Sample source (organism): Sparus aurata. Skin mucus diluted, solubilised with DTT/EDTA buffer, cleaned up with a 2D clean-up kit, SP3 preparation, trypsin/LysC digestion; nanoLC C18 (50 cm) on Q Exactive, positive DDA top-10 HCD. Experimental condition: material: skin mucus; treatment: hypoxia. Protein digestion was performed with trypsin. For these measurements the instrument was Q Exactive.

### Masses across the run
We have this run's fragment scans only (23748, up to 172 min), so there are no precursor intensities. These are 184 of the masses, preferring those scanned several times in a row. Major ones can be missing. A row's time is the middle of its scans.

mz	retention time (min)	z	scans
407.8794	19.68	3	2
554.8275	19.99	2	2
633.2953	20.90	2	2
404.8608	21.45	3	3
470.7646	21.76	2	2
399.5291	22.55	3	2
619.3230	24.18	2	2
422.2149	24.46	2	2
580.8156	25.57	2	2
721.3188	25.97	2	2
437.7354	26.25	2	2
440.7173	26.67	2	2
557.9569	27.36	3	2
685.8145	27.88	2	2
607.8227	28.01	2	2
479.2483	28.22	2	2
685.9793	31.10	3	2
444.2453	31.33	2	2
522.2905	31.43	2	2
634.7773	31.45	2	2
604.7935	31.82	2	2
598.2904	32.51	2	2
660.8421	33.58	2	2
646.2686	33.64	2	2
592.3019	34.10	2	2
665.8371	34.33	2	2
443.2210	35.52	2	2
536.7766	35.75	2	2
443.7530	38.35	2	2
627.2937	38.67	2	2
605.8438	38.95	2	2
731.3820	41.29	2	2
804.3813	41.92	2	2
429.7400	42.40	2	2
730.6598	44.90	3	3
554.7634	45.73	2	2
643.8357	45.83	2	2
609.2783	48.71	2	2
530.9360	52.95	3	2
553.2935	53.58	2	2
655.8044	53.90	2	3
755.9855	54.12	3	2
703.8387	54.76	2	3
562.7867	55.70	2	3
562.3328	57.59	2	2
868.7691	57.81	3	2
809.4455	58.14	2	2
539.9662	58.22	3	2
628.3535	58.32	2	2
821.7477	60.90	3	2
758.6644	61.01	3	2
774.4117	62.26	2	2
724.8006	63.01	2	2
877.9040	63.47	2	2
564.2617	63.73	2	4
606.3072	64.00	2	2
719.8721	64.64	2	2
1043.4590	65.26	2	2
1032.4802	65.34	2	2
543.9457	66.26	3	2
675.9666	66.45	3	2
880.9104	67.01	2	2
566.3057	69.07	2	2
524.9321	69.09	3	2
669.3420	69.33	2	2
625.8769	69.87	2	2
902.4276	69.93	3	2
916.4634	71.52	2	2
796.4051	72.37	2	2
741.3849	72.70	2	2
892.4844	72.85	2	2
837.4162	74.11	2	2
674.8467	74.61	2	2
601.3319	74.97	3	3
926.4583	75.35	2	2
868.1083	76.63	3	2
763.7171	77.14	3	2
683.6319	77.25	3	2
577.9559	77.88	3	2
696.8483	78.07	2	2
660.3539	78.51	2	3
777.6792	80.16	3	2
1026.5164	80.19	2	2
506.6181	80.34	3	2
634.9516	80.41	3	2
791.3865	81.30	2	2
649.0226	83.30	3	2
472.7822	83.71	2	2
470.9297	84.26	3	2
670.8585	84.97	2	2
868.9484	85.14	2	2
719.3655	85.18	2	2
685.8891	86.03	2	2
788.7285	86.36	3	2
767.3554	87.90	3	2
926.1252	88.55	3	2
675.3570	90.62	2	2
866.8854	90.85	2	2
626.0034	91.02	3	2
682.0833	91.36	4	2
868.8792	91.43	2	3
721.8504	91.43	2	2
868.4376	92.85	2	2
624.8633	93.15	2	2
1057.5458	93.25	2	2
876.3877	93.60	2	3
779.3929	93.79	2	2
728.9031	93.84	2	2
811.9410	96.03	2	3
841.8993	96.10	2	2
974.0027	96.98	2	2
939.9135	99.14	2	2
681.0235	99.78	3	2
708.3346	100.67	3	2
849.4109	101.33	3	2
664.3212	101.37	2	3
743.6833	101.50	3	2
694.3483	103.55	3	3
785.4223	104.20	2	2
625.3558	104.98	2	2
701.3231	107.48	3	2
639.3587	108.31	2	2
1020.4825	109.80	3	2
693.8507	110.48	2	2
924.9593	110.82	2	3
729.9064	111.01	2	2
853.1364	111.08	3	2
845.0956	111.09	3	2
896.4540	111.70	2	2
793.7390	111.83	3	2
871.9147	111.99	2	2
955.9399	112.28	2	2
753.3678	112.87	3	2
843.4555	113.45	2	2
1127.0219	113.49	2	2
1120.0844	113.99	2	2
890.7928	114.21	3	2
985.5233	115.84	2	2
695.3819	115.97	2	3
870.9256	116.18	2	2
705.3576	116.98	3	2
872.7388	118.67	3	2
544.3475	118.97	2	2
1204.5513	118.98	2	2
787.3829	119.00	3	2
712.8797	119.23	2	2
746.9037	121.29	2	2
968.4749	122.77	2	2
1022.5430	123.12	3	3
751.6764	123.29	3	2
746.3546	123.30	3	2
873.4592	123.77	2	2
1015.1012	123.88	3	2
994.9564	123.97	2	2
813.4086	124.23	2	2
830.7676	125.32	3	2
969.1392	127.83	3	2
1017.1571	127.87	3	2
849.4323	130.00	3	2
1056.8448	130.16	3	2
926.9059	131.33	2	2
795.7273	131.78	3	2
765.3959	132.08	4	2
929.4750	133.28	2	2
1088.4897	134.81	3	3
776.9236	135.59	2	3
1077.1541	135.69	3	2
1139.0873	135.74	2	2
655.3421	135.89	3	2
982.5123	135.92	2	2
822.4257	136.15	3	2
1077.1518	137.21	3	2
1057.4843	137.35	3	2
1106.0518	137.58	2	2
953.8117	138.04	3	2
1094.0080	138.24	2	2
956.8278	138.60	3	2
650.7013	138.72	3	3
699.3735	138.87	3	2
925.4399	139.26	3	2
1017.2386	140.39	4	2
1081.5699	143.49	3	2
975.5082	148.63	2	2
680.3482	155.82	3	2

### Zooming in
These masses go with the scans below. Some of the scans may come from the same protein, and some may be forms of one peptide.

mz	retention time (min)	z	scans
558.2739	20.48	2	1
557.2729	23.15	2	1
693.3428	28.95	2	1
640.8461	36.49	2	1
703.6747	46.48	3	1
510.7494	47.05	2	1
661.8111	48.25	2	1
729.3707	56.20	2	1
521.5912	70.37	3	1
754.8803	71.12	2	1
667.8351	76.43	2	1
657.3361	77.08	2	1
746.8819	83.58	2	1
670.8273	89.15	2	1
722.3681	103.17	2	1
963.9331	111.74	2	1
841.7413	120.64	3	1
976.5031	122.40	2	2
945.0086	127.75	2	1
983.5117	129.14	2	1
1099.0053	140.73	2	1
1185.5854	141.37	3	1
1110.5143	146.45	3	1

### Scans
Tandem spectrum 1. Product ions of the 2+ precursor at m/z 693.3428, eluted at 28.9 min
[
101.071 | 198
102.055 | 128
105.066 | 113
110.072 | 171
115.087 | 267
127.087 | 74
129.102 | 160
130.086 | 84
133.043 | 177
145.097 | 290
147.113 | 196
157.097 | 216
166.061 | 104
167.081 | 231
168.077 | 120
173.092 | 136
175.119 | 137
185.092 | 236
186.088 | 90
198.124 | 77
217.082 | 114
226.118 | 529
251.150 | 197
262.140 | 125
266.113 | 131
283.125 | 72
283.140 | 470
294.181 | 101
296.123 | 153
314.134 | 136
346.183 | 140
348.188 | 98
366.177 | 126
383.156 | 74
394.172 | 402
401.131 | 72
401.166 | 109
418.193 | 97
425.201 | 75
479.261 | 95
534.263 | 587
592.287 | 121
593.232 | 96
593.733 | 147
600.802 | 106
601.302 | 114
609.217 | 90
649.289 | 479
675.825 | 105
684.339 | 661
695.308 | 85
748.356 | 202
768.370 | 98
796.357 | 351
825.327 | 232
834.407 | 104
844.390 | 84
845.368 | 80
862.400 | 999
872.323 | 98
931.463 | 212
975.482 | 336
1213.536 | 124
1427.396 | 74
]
Candidates:
  QGPQINVDGSQSR: 99%
Source protein: 2-amino-3-ketobutyrate coenzyme A ligase, mitochondrial (GCAT, A0A671YMF8)
Peak annotations: y1 175.119 | y5 534.263 | y6 649.289 | y7 748.356 | y8 862.400 | y9 975.482 | y11²⁺ 600.802 | b2 186.088 | b3 283.140 | y8-H2O 844.390 | y8-NH3 845.368 | y11-NH3²⁺ 592.287 | b2-H2O 168.077 | b3-NH3 266.113 | b4-NH3 394.172 | b8-H2O 834.407 | a1 101.071 | prec-H2O²⁺ 684.339 | internal PQ-CO 198.124 | internal PQ 226.118 | y11²⁺ M+1 601.302
Likely co-fragmented peptide: TASGSSVTSFDGNR/2 at m/z 693.32, with b2 173.092 | y3 346.183 | y6 695.308 | y7 796.357 | y12 1213.536

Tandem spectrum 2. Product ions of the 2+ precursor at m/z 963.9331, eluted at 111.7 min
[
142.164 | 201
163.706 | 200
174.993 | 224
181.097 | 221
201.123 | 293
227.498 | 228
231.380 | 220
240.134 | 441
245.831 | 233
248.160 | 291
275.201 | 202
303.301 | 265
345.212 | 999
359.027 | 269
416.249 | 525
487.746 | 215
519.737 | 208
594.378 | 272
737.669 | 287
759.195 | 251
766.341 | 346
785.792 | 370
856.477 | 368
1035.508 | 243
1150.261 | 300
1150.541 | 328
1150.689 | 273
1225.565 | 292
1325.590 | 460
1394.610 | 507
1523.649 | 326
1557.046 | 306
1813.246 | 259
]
Candidates:
  GSLFENEDEDDLFAPTK: 90%
Source protein: WASH complex subunit 2-like (washc2c, A0A671YUX0)
Peak annotations: y2 248.160 | y3 345.212 | y4 416.249 | b3-H2O 240.134

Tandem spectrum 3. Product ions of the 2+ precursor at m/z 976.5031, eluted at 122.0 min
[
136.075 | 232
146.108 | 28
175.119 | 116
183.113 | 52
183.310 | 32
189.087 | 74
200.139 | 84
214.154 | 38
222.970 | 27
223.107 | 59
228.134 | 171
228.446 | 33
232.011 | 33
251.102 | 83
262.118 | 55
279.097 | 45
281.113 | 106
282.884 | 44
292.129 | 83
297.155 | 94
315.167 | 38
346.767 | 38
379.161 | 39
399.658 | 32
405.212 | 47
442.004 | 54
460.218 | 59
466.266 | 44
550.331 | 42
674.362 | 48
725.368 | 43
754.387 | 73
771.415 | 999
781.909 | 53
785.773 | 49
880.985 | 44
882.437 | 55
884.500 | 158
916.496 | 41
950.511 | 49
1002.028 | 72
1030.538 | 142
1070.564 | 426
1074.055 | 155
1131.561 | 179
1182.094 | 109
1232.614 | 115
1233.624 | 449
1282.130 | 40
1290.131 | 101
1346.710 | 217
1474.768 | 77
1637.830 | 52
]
Candidates:
  NLSYQLYGEIPPSALMR: 99%
Source protein: Plakophilin 3a (PKP3, A0A671U4I6)
Peak annotations: y1 175.119 | y6 674.362 | y7 771.415 | y8 884.500 | y10 1070.564 | y11 1233.624 | y12 1346.710 | y13 1474.768 | y14 1637.830 | b2 228.134 | b3 315.167 | b7 882.437 | y7-NH3 754.387 | b3-H2O 297.155 | b4-H2O 460.218 | a2 200.139 | internal SY-CO 223.107 | internal SY 251.102 | internal YQ 292.129 | internal SYQ 379.161 | internal YQL 405.212 | internal PPSAL 466.266 | immonium Y 136.075

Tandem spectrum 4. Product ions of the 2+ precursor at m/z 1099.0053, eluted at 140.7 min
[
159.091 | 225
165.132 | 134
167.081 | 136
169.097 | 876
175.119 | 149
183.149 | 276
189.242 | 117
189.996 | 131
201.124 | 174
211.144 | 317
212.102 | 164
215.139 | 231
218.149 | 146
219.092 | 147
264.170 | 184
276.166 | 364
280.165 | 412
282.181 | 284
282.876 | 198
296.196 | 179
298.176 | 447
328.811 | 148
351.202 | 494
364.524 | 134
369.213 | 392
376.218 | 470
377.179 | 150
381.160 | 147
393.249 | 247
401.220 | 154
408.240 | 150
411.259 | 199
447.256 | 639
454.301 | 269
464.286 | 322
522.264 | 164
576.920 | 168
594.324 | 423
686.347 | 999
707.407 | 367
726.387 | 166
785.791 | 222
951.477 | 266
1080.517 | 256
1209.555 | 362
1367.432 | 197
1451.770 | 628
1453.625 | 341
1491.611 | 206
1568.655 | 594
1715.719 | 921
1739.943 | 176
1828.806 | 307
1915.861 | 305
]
Candidates:
  APLSLFDDEEEEDLFASAAK: 90%
Source protein: WASH complex subunit 2-like (washc2c, A0A671YUX0)
Peak annotations: y2 218.149 | y4 376.218 | y5 447.256 | y6 594.324 | y7 707.407 | y9 951.477 | y10 1080.517 | y11 1209.555 | y13 1453.625 | y14 1568.655 | y15 1715.719 | y16 1828.806 | b2 169.097 | b3 282.181 | b4 369.213 | y2-NH3 201.124 | b3-H2O 264.170 | b4-H2O 351.202 | b5-H2O 464.286 | b7-H2O 726.387 | internal PL-CO 183.149 | internal PL 211.144 | internal PLS-H2O 280.165 | internal PLS 298.176 | internal FASA 377.179 | internal PLSL 411.259

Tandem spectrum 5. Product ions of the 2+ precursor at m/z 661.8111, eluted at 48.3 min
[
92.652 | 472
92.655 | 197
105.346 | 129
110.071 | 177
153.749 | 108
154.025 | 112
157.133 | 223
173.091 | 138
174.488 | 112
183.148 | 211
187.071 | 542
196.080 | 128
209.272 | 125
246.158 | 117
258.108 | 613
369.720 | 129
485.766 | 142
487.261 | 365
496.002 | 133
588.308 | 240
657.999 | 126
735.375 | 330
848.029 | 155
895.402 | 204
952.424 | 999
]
Candidates:
  GEAIGC(cam)FTPQSR: 99%
Source protein: Plakophilin 3a (PKP3, A0A671U4I6)
Peak annotations: y4 487.261 | y5 588.308 | y6 735.375 | y7 895.402 | y8 952.424 | b2 187.071 | b3 258.108

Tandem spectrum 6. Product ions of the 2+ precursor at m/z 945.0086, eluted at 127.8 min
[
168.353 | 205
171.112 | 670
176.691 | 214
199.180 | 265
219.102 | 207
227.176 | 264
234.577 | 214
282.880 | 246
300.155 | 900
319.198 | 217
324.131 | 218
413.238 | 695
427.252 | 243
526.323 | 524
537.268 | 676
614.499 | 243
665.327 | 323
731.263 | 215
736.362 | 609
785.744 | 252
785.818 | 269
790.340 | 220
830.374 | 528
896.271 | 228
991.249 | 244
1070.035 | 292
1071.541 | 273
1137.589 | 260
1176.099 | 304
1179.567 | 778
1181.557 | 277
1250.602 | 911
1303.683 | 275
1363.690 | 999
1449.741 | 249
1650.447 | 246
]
Candidates:
  AVELLLASNEIAQSMTAK: 99%
Source protein: 2-amino-3-ketobutyrate coenzyme A ligase, mitochondrial (GCAT, A0A671YMF8)
Peak annotations: y3 319.198 | y5 537.268 | y6 665.327 | y7 736.362 | y11 1179.567 | y12 1250.602 | y13 1363.690 | b2 171.112 | b3 300.155 | b4 413.238 | b5 526.323 | internal LL-CO 199.180 | internal LL 227.176

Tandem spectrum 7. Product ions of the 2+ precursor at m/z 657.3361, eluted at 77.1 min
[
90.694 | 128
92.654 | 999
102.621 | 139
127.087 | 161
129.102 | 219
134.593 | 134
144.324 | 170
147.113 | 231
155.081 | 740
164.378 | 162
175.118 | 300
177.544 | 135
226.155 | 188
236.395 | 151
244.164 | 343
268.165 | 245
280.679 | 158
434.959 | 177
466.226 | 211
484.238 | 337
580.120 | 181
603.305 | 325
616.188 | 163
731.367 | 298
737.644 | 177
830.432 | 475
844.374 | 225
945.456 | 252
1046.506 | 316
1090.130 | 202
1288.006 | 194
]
Candidates:
  PGLTDVQAELDR: 99%
Source protein: Dynein light intermediate chain (DYNC1LI2, A0A671TMC1)
Peak annotations: y1 175.118 | y5 603.305 | y6 731.367 | y7 830.432 | y8 945.456 | y9 1046.506 | b2 155.081 | b3 268.165 | b5 484.238 | b5-H2O 466.226 | a2 127.087

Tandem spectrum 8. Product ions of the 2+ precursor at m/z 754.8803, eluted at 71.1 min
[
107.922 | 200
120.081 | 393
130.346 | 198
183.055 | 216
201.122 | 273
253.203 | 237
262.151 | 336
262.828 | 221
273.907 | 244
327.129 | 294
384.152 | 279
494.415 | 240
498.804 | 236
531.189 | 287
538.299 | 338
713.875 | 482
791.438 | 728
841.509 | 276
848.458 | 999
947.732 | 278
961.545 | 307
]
Candidates:
  QSAGGM(ox)LGPGVYLSR: 90%
Source protein: PARP catalytic domain-containing protein (A0A671XFI1)
Peak annotations: y2 262.151 | y4 538.299 | y7 791.438 | y8 848.458 | y9 961.545 | b4-NH3 327.129 | b5-NH3 384.152 | b6-NH3 531.189 | internal LS 201.122

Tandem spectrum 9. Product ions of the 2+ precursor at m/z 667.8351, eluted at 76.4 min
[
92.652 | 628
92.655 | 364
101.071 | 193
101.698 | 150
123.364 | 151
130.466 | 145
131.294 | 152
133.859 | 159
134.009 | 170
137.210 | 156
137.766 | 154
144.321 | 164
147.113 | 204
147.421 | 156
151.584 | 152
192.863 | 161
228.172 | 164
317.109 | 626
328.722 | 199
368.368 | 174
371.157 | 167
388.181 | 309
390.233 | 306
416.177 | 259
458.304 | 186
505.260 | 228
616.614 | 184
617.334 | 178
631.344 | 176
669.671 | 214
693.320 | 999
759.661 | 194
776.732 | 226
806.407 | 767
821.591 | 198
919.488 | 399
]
Candidates:
  SDNVLLGMDGSVK: 99%
Source protein: non-specific serine/threonine protein kinase (PAK2, A0A671VCP9)
Peak annotations: y1 147.113 | y4 390.233 | y5 505.260 | y7 693.320 | y8 806.407 | y9 919.488 | b3 317.109 | b4 416.177 | y2-H2O 228.172 | a4 388.181

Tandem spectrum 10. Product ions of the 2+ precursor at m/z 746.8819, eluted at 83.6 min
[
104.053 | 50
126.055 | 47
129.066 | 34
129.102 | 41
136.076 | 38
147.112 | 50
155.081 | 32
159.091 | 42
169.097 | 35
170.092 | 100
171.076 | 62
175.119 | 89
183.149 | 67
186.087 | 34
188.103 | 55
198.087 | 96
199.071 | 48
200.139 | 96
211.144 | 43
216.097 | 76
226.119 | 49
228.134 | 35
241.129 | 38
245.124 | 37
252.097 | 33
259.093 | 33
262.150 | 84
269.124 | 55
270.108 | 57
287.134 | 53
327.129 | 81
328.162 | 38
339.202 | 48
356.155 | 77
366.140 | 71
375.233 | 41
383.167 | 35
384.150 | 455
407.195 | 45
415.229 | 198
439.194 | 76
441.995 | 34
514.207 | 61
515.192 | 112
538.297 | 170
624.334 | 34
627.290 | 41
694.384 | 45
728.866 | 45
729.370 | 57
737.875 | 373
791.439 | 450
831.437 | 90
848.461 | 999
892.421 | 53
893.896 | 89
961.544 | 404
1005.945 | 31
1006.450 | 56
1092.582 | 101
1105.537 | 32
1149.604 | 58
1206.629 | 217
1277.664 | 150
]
Against scan 8, this peptide measures about 16.00 Da lighter. The peaks in common include scan 8's y2, y4, y7, y8 and y9.
Candidates:
  QSAGGMLGPGVYLSR: 99%
Source protein: PARP catalytic domain-containing protein (A0A671XFI1)
Peak annotations: y1 175.119 | y2 262.150 | y3 375.233 | y4 538.297 | y6 694.384 | y7 791.439 | y8 848.461 | y9 961.544 | y10 1092.582 | y11 1149.604 | y12 1206.629 | y13 1277.664 | b2 216.097 | b3 287.134 | y2-NH3 245.124 | y8-NH3 831.437 | b2-H2O 198.087 | b2-NH3 199.071 | b3-H2O 269.124 | b3-NH3 270.108 | b4-NH3 327.129 | b5-H2O 383.167 | b5-NH3 384.150 | b6-H2O 514.207 | b6-NH3 515.192 | b7-H2O 627.290 | a2 188.103 | prec-H2O²⁺ 737.875 | internal AG 129.066 | internal GP 155.081 | internal AGG 186.087 | immonium M 104.053 | immonium Y 136.076

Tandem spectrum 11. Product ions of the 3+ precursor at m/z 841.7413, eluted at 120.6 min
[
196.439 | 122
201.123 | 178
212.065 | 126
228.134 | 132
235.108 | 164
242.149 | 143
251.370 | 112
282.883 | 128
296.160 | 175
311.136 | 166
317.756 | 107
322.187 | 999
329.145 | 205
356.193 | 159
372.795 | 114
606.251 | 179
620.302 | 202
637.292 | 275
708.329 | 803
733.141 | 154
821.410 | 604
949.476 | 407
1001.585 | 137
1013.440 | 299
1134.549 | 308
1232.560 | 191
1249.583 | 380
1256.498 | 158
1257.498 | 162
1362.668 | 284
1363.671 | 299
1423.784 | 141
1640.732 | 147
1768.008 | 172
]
Candidates:
  FSENQSLNLQIDNAQLAAEDFR: 90%
Source protein: Keratin 99 (LOC115581206, A0A671TU92) (or a close relative)
Peak annotations: y2 322.187 | y5 637.292 | y6 708.329 | y7 821.410 | y8 949.476 | y10 1134.549 | y11 1249.583 | y12 1362.668 | b2 235.108 | b5 606.251 | y11-NH3 1232.560 | internal SL 201.123 | internal LN 228.134 | internal LQ 242.149 | internal NLQ 356.193 | y12 M+1 1363.671

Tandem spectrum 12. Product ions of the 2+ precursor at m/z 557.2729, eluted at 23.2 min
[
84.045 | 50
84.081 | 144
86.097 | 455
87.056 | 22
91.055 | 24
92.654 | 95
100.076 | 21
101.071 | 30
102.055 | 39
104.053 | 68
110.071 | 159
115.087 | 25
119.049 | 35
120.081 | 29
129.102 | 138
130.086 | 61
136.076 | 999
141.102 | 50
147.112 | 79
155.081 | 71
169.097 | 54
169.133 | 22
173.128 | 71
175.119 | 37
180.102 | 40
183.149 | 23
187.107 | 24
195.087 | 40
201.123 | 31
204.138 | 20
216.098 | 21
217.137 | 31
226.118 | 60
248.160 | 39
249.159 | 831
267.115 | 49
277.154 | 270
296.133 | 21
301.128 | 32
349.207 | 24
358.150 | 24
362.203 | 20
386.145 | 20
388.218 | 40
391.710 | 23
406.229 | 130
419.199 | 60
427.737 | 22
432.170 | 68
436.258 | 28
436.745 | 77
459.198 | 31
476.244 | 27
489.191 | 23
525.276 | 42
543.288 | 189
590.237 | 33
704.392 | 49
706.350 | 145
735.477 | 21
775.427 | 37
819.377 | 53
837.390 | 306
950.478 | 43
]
Candidates:
  YIMYHGTTK: 99%
Source protein: PARP catalytic domain-containing protein (A0A671XFI1)
Peak annotations: y1 147.112 | y2 248.160 | y3 349.207 | y4 406.229 | y5 543.288 | y6 706.350 | y7 837.390 | y7²⁺ 419.199 | y8 950.478 | b2 277.154 | y1-H2O 129.102 | y1-NH3 130.086 | y4-H2O 388.218 | y5-H2O 525.276 | y7-H2O 819.377 | a2 249.159 | internal HG 195.087 | internal HGT 296.133 | internal YH 301.128 | internal YHG 358.150 | internal MYH 432.170 | internal YHGT 459.198 | internal MYHG 489.191 | immonium K-NH3 84.081 | immonium L/I 86.097 | immonium M 104.053 | immonium H 110.071 | immonium Y 136.076

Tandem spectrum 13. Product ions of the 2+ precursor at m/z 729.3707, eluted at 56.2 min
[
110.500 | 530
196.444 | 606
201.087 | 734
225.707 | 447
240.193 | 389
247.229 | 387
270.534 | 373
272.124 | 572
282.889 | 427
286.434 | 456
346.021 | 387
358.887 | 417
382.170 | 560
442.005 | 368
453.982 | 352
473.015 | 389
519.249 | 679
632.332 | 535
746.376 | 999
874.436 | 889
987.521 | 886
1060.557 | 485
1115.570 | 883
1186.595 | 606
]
Candidates:
  EAAAGALQNITAGDR: 99%
Source protein: Plakophilin 3a (PKP3, A0A671U4I6)
Peak annotations: y5 519.249 | y6 632.332 | y7 746.376 | y8 874.436 | y9 987.521 | y11 1115.570 | y12 1186.595 | b2 201.087 | b3 272.124 | b5-H2O 382.170

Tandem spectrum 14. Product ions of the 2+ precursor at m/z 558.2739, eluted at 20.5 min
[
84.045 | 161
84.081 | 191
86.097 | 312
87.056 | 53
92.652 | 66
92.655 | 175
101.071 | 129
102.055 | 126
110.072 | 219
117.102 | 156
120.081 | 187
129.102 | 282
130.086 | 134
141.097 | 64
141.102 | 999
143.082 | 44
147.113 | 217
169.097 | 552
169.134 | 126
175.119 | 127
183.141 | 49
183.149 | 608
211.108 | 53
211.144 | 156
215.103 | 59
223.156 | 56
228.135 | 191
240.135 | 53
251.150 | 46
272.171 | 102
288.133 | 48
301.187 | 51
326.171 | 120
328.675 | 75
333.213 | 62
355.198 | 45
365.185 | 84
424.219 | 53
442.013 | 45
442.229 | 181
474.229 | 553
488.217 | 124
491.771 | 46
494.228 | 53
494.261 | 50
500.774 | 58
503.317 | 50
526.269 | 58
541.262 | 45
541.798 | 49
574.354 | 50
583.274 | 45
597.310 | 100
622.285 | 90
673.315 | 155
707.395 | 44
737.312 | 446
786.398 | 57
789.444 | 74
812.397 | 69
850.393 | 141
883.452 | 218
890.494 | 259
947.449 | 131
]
Candidates:
  PAPIDQEM(ox)AK: 99%
Source protein: Serine--tRNA ligase, cytoplasmic (SARS1, A0A671UBC4)
Peak annotations: y1 147.113 | y3 365.185 | y4 494.228 | y5 622.285 | y6 737.312 | y7 850.393 | y8 947.449 | y8²⁺ 474.229 | b2 169.097 | b5 494.261 | y1-H2O 129.102 | y1-NH3 130.086 | y3-CH4SO 301.187 | y6-CH4SO 673.315 | y7-CH4SO 786.398 | y8-CH4SO 883.452 | y8-CH4SO²⁺ 442.229 | a2 141.102 | internal PID 326.171 | internal PIDQE 583.274 | immonium E-H2O 84.045 | immonium K-NH3 84.081 | immonium L/I 86.097 | immonium Q 101.071 | immonium E 102.055

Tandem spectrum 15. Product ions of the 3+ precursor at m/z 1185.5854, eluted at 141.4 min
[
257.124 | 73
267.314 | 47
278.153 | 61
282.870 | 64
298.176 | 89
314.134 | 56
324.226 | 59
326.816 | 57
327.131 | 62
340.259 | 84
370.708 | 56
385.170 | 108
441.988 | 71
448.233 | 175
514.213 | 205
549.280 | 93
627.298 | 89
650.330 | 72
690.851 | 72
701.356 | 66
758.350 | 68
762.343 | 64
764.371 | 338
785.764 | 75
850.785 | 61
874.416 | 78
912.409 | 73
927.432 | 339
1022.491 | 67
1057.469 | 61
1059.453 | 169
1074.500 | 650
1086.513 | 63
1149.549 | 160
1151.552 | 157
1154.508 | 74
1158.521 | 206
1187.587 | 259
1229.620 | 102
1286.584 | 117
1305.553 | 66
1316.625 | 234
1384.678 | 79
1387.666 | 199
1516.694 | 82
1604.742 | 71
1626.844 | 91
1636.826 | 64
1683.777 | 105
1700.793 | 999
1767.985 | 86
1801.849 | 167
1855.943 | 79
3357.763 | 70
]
Candidates:
  ILIPLSGSSGETNEVQQTPSEAEIFYNTTGCLR: 90%
Source protein: Plakophilin 3a (PKP3, A0A671U4I6)
Peak annotations: y4 448.233 | y5 549.280 | y6 650.330 | y7 764.371 | y8 927.432 | y9 1074.500 | y10 1187.587 | y11 1316.625 | y12 1387.666 | y13 1516.694 | y15 1700.793 | y16 1801.849 | b3 340.259 | y9-NH3 1057.469 | y15-NH3 1683.777 | internal QQ 257.124 | internal PLS 298.176 | internal PSE 314.134 | internal LIP 324.226 | internal PSEA 385.170 | internal PSEAE 514.213 | internal PSEAEI 627.298

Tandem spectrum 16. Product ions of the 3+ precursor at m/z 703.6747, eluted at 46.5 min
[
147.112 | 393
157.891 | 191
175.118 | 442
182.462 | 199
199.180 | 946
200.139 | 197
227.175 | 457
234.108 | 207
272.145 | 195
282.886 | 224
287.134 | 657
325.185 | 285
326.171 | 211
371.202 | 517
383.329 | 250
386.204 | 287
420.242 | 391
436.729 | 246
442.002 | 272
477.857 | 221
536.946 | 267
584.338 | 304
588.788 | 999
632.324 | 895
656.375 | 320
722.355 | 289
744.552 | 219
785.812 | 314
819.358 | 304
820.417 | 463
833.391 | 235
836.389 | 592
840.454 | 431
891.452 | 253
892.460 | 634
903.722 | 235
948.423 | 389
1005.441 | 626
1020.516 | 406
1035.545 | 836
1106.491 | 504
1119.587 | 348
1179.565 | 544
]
Candidates:
  KVDLGAAANYTGDNSPDTATK: 90%
Source protein: Clathrin interactor 1a (clint1a, A0A671Z374)
Peak annotations: y1 147.112 | y4 420.242 | y6 632.324 | y8 833.391 | y9 948.423 | y10 1005.441 | y11 1106.491 | b6 584.338 | b9 840.454 | b3-H2O 325.185 | b3-NH3 326.171

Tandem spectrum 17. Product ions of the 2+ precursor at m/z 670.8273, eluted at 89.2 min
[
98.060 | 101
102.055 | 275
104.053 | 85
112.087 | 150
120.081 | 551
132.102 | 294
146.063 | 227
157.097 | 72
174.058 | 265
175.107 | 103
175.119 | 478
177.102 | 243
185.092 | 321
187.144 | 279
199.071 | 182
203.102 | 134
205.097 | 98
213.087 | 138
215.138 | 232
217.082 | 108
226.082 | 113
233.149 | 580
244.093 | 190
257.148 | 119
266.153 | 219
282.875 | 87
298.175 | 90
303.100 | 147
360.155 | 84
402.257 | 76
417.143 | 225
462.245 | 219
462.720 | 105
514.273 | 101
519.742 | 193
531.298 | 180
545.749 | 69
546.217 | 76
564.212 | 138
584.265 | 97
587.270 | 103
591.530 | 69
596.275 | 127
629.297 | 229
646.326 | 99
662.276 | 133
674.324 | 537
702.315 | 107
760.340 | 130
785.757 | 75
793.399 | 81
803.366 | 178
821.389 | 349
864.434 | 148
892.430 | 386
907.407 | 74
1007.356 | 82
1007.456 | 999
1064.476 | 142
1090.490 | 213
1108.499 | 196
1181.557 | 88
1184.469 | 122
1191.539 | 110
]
Candidates:
  GFTRPDFADTTI: 99%
Source protein: Plakophilin 3a (PKP3, A0A671U4I6)
Peak annotations: y1 132.102 | y2 233.149 | b2 205.097 | b4 462.245 | b6 674.324 | b7 821.389 | b8 892.430 | b9 1007.456 | b10 1108.499 | y2-H2O 215.138 | b10-H2O 1090.490 | b10-H2O²⁺ 545.749 | b11-H2O 1191.539 | b11-H2O²⁺ 596.275 | a2 177.102 | a6 646.326 | a7 793.399 | a8 864.434 | internal TT-CO 175.107 | internal PD-CO 185.092 | internal DT-H2O 199.071 | internal TT 203.102 | internal PD 213.087 | internal DT 217.082 | internal PDF 360.155 | internal PDFAD 546.217 | immonium R-NH3 112.087 | immonium F 120.081

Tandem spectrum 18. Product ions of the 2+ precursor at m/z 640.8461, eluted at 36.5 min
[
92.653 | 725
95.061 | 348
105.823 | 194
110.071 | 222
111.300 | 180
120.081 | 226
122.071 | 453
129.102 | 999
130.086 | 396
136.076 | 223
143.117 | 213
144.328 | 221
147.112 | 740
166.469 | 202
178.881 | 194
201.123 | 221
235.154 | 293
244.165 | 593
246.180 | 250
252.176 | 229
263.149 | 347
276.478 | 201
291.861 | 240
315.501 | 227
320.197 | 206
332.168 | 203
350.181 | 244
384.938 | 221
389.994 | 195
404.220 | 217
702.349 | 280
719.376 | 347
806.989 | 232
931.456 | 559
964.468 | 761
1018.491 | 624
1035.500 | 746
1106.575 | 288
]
Candidates: no reliable match

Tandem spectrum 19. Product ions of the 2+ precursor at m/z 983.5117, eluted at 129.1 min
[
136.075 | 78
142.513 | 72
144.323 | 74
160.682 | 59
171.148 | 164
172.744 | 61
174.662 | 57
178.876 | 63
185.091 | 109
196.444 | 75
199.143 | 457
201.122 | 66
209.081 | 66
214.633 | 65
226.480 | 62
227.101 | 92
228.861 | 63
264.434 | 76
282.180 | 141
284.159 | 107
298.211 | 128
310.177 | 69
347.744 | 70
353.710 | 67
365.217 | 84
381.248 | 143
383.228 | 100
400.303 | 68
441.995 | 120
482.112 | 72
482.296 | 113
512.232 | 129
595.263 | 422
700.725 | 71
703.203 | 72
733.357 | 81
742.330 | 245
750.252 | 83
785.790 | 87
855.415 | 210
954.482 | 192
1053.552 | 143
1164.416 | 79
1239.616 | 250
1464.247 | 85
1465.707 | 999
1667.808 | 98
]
Candidates: unidentified

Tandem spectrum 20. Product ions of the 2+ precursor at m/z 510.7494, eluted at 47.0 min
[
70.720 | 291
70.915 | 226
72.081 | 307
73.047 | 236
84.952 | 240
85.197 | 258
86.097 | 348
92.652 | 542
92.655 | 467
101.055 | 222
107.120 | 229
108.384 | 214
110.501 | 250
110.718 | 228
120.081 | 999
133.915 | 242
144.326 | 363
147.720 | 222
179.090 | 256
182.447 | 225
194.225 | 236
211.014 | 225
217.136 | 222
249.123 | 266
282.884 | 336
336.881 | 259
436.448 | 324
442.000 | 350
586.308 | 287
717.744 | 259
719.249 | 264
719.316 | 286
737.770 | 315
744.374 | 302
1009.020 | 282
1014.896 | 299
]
Candidates:
  FESAPGAWR: 90%
Source protein: Ubiquitin associated protein 2-like (UBAP2L, A0A671VQJ6)
Peak annotations: y5 586.308 | y7 744.374 | a2 249.123 | immonium F 120.081

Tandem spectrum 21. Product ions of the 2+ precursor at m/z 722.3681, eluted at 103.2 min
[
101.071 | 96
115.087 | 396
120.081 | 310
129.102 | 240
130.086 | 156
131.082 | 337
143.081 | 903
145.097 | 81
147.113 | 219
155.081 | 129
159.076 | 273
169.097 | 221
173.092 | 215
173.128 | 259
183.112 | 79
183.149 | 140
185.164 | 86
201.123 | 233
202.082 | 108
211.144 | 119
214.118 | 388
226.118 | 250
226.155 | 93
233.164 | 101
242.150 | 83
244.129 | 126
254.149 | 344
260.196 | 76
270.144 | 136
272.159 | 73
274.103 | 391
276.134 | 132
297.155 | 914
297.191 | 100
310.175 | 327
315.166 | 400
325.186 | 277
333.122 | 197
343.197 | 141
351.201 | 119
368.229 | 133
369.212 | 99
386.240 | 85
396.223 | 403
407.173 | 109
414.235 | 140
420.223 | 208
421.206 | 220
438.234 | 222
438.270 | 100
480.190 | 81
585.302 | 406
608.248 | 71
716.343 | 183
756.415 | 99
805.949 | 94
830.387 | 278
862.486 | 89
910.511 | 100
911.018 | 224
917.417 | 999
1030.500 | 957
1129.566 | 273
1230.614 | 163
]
Candidates:
  AAATVLSNMFQYK: 99%
Source protein: Plakophilin 3a (PKP3, A0A671U4I6)
Peak annotations: y1 147.113 | y2 310.175 | y3 438.234 | y4 585.302 | y5 716.343 | y6 830.387 | y7 917.417 | y8 1030.500 | y9 1129.566 | y10 1230.614 | b2 143.081 | b3 214.118 | b4 315.166 | b5 414.235 | y1-H2O 129.102 | y1-NH3 130.086 | y3-H2O 420.223 | y3-NH3 421.206 | b4-H2O 297.155 | b5-H2O 396.223 | a2 115.087 | a5 386.240 | internal AT-CO 145.097 | internal AT-H2O 155.081 | internal AT 173.092 | internal TV-CO 173.128 | internal TV-H2O 183.112 | internal TV 201.123 | internal SN 202.082 | internal AAT-H2O 226.118 | internal AAT 244.129 | internal ATV-H2O 254.149 | internal ATV 272.159 | internal FQ 276.134 | internal SNM 333.122 | internal AATV 343.197 | internal MFQ 407.173 | internal SNMF 480.190 | immonium Q 101.071 | immonium F 120.081

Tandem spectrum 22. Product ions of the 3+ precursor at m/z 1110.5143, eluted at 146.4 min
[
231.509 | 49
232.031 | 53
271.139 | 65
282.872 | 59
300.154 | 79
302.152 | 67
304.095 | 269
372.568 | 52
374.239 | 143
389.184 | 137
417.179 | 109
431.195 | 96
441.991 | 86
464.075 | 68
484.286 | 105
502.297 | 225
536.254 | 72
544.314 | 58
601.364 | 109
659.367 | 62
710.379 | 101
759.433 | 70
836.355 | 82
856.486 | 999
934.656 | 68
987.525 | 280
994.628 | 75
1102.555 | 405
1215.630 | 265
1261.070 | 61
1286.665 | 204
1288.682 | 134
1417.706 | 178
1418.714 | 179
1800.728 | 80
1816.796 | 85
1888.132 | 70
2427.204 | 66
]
Candidates:
  GMDIFSGQMEGSMGNLSGIMALDMPSAVQNLK: 90%
Source protein: Plakophilin 3a (PKP3, A0A671U4I6)
Peak annotations: y3 374.239 | y4 502.297 | y5 601.364 | y7 759.433 | y8 856.486 | y9 987.525 | y10 1102.555 | y11 1215.630 | y12 1286.665 | y13 1417.706 | b3 304.095 | b4 417.179 | b8 836.355 | y4-H2O 484.286 | a4 389.184 | internal ALD 300.154 | internal GIM 302.152 | internal MALD 431.195 | y13 M+1 1418.714

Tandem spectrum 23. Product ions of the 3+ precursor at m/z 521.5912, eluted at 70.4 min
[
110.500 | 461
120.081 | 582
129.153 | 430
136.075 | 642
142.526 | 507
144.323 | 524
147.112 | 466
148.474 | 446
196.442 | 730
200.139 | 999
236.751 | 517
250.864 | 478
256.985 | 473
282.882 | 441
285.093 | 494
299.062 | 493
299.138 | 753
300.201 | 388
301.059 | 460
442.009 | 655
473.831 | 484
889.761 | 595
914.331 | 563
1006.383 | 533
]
Candidates: unknown

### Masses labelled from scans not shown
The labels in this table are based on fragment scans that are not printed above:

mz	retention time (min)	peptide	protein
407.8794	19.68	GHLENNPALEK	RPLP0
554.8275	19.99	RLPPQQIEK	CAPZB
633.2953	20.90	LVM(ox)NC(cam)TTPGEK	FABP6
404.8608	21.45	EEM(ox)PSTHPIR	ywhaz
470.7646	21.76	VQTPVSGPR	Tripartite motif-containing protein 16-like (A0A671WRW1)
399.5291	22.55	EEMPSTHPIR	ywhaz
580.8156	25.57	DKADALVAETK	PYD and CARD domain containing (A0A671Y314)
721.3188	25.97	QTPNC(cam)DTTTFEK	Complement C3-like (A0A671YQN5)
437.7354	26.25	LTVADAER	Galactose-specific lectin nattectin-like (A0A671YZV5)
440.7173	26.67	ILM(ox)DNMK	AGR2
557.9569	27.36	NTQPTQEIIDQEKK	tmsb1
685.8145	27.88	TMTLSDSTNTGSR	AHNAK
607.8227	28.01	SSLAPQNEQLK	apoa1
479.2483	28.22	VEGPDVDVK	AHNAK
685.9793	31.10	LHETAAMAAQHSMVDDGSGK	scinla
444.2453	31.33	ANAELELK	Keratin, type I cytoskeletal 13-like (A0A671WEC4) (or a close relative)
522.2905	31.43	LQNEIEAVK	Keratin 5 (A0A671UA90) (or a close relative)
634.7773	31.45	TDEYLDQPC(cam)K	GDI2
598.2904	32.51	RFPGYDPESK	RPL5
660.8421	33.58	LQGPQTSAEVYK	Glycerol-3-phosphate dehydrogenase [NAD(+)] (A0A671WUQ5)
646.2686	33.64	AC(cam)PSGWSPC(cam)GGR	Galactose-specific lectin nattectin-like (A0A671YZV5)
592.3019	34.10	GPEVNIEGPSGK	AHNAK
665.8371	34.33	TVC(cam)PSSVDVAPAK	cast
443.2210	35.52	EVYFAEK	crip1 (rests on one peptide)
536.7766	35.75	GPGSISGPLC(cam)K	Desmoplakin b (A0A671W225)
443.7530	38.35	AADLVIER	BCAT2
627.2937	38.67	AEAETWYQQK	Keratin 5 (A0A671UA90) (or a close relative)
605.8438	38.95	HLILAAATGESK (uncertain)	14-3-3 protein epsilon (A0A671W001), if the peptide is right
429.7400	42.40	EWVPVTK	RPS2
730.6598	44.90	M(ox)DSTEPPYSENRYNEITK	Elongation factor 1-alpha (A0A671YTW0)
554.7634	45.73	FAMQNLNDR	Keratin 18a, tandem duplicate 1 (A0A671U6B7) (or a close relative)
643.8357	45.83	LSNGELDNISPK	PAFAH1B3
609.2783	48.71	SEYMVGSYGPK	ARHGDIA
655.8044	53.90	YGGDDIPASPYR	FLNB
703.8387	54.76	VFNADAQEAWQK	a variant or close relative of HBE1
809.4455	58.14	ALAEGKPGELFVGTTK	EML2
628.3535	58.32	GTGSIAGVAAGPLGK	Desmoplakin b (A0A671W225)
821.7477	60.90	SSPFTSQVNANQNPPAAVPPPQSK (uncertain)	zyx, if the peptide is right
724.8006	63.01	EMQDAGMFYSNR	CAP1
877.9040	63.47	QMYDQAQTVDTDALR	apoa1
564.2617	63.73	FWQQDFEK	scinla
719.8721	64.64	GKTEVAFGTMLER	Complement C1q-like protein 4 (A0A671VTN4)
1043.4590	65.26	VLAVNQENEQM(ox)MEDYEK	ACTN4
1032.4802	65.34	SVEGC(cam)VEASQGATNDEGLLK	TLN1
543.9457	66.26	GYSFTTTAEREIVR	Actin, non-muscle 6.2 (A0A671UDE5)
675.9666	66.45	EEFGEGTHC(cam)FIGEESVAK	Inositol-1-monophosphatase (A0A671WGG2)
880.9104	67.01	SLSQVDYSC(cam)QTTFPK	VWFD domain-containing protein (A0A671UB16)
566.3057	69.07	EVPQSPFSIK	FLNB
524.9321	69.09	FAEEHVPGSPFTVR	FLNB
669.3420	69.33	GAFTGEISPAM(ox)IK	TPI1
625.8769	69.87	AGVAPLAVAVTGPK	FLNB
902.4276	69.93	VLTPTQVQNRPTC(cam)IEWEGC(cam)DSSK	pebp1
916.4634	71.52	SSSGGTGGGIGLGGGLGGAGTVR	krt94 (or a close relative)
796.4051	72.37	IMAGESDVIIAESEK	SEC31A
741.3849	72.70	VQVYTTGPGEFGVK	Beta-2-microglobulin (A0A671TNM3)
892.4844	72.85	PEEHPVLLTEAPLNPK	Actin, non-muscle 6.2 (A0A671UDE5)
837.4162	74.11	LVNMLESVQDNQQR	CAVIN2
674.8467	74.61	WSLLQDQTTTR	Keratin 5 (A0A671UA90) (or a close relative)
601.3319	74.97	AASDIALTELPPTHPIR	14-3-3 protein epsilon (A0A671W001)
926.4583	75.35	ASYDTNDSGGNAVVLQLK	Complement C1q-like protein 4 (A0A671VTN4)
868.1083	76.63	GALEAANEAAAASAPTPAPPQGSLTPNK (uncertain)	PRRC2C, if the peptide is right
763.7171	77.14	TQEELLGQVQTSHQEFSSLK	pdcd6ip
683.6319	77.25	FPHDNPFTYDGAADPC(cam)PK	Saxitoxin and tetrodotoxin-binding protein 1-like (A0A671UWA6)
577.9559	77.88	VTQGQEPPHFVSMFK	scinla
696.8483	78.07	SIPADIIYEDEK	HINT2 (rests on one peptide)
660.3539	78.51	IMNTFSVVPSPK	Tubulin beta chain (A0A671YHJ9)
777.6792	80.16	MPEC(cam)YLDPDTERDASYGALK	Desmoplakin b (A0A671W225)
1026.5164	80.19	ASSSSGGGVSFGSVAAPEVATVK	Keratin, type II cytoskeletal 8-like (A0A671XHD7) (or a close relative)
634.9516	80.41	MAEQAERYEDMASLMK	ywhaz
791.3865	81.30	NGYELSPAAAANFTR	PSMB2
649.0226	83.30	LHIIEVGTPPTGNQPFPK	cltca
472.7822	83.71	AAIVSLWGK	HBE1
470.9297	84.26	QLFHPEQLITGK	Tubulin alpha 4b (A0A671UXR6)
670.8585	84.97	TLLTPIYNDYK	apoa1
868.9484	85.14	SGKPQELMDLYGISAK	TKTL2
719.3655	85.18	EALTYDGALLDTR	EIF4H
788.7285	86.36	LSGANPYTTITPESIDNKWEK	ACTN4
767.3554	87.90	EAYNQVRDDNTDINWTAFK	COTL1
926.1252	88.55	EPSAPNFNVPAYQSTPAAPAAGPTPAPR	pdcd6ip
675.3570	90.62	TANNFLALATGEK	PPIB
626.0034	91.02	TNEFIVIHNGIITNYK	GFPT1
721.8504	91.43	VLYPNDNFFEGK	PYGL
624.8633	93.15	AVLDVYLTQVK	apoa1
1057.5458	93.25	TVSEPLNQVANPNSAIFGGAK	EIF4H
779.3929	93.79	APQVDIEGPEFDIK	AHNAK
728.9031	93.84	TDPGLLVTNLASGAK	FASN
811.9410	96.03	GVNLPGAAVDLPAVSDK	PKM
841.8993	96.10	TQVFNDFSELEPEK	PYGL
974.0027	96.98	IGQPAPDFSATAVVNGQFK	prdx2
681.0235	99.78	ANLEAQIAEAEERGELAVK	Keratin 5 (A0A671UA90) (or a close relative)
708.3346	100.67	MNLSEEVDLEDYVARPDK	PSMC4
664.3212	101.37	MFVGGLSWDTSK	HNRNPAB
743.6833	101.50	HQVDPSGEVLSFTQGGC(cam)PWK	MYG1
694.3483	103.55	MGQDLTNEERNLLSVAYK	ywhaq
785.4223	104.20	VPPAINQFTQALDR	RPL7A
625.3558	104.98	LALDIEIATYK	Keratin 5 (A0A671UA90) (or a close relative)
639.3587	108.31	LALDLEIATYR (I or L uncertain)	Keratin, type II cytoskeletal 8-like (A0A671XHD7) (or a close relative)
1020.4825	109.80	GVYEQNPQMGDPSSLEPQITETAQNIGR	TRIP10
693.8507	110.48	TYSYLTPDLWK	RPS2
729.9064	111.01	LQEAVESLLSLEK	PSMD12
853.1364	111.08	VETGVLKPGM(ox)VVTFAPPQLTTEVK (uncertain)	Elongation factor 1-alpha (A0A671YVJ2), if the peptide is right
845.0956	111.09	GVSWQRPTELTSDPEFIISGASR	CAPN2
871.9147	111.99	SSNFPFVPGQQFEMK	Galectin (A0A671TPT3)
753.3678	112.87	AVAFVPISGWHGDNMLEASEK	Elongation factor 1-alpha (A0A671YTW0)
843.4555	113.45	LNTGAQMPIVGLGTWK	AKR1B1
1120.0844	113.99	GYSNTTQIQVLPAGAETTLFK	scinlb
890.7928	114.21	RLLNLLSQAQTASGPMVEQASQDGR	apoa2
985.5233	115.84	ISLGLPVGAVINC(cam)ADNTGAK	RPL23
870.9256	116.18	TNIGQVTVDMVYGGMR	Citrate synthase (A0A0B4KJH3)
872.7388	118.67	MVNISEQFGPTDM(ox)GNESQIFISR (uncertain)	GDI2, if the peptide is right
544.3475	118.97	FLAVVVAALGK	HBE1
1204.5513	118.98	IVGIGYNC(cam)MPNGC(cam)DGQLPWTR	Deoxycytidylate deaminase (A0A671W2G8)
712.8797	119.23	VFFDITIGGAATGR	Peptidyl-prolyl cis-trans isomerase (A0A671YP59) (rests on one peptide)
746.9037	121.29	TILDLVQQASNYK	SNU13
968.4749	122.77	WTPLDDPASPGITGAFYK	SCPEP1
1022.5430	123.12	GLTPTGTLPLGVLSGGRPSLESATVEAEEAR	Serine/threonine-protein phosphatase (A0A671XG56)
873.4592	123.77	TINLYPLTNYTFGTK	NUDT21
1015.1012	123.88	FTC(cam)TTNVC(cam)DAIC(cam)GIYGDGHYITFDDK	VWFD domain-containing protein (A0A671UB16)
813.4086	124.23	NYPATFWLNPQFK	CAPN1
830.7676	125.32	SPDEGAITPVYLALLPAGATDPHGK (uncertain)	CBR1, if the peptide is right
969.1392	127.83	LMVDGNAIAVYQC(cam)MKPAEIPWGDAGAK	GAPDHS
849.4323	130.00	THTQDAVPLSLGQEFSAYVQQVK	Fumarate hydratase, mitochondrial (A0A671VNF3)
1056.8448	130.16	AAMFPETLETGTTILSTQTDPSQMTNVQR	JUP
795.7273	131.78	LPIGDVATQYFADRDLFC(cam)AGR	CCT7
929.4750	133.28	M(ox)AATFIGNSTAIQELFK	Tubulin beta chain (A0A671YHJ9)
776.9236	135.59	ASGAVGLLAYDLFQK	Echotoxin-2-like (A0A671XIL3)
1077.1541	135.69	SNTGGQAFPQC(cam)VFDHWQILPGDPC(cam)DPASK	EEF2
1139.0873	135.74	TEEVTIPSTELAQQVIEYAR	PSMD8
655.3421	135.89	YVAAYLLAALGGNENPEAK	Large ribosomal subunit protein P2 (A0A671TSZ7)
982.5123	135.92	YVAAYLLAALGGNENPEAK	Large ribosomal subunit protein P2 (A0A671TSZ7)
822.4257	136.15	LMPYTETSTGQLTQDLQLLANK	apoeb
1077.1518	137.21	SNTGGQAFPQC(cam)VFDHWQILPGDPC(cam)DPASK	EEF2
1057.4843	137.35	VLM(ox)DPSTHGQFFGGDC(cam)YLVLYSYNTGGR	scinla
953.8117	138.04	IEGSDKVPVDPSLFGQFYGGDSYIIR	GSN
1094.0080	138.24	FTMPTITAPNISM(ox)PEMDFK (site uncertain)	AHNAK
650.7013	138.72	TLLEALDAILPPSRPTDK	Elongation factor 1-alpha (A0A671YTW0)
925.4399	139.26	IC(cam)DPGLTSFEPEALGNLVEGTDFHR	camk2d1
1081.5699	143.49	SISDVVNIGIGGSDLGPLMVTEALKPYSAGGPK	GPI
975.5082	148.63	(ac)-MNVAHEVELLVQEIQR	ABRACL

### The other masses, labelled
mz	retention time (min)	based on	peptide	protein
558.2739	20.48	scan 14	PAPIDQEM(ox)AK	SARS1
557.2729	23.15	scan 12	YIMYHGTTK	PARP catalytic domain-containing protein (A0A671XFI1)
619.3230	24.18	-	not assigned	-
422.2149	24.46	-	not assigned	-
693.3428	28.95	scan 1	QGPQINVDGSQSR	GCAT
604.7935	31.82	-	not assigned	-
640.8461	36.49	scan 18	not assigned	-
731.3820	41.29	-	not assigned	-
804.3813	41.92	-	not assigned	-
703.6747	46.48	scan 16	KVDLGAAANYTGDNSPDTATK	clint1a
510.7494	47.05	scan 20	FESAPGAWR	UBAP2L
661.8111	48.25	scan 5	GEAIGC(cam)FTPQSR	PKP3
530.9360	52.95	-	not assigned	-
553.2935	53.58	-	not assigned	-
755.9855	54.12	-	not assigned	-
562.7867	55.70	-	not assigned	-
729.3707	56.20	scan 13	EAAAGALQNITAGDR	PKP3
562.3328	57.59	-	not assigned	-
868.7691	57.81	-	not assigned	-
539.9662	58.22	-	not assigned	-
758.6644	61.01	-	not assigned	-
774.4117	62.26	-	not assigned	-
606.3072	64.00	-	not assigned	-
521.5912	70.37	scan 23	not assigned	-
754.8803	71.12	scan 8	QSAGGM(ox)LGPGVYLSR	PARP catalytic domain-containing protein (A0A671XFI1)
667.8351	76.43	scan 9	SDNVLLGMDGSVK	PAK2
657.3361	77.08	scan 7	PGLTDVQAELDR	DYNC1LI2
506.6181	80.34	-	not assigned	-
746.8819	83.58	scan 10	QSAGGMLGPGVYLSR	PARP catalytic domain-containing protein (A0A671XFI1)
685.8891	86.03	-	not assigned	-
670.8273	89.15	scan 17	GFTRPDFADTTI	PKP3
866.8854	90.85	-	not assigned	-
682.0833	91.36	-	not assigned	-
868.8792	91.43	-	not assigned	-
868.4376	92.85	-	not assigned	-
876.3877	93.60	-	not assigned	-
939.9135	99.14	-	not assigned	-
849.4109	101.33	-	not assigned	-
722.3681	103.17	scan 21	AAATVLSNMFQYK	PKP3
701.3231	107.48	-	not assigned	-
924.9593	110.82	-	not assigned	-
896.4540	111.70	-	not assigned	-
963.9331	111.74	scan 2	GSLFENEDEDDLFAPTK	washc2c
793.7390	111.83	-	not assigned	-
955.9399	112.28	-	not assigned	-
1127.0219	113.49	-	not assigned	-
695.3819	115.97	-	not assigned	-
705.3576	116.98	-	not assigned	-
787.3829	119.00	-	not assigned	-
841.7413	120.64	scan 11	FSENQSLNLQIDNAQLAAEDFR	Keratin 99 (A0A671TU92) (or a close relative)
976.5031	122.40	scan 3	NLSYQLYGEIPPSALMR	PKP3
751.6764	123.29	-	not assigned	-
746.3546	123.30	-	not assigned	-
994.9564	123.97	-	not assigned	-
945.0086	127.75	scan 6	AVELLLASNEIAQSMTAK	GCAT
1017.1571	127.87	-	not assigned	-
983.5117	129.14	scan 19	not assigned	-
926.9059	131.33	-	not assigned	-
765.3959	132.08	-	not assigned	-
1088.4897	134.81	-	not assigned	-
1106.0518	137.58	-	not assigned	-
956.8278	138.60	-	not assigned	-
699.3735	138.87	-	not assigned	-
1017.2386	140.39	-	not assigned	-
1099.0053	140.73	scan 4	APLSLFDDEEEEDLFASAAK	washc2c
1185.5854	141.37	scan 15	ILIPLSGSSGETNEVQQTPSEAEIFYNTTGCLR	PKP3
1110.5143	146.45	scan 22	GMDIFSGQMEGSMGNLSGIMALDMPSAVQNLK	PKP3
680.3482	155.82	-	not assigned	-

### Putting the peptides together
- Scans 1 and 6: 2 peptides of 2-amino-3-ketobutyrate coenzyme A ligase, mitochondrial (GCAT, A0A671YMF8). These scans cover residues 60-72 and 315-332 of its 425 residues.
- Scans 2 and 4: 2 peptides of WASH complex subunit 2-like (washc2c, A0A671YUX0). These scans cover residues 1933-1952 and 2019-2035 of its 2753 residues.
- Scans 3, 5, 13, 15, 17, 21 and 22: 7 peptides of Plakophilin 3a (PKP3, A0A671U4I6). These scans cover residues 347-378, 501-533, 583-599, 612-623, 673-687, 814-826 and 836-847 of its 847 residues.
- Scans 8, 10 and 12: 2 peptides of PARP catalytic domain-containing protein (A0A671XFI1). These scans cover residues 30-38 and 51-65 of its 172 residues.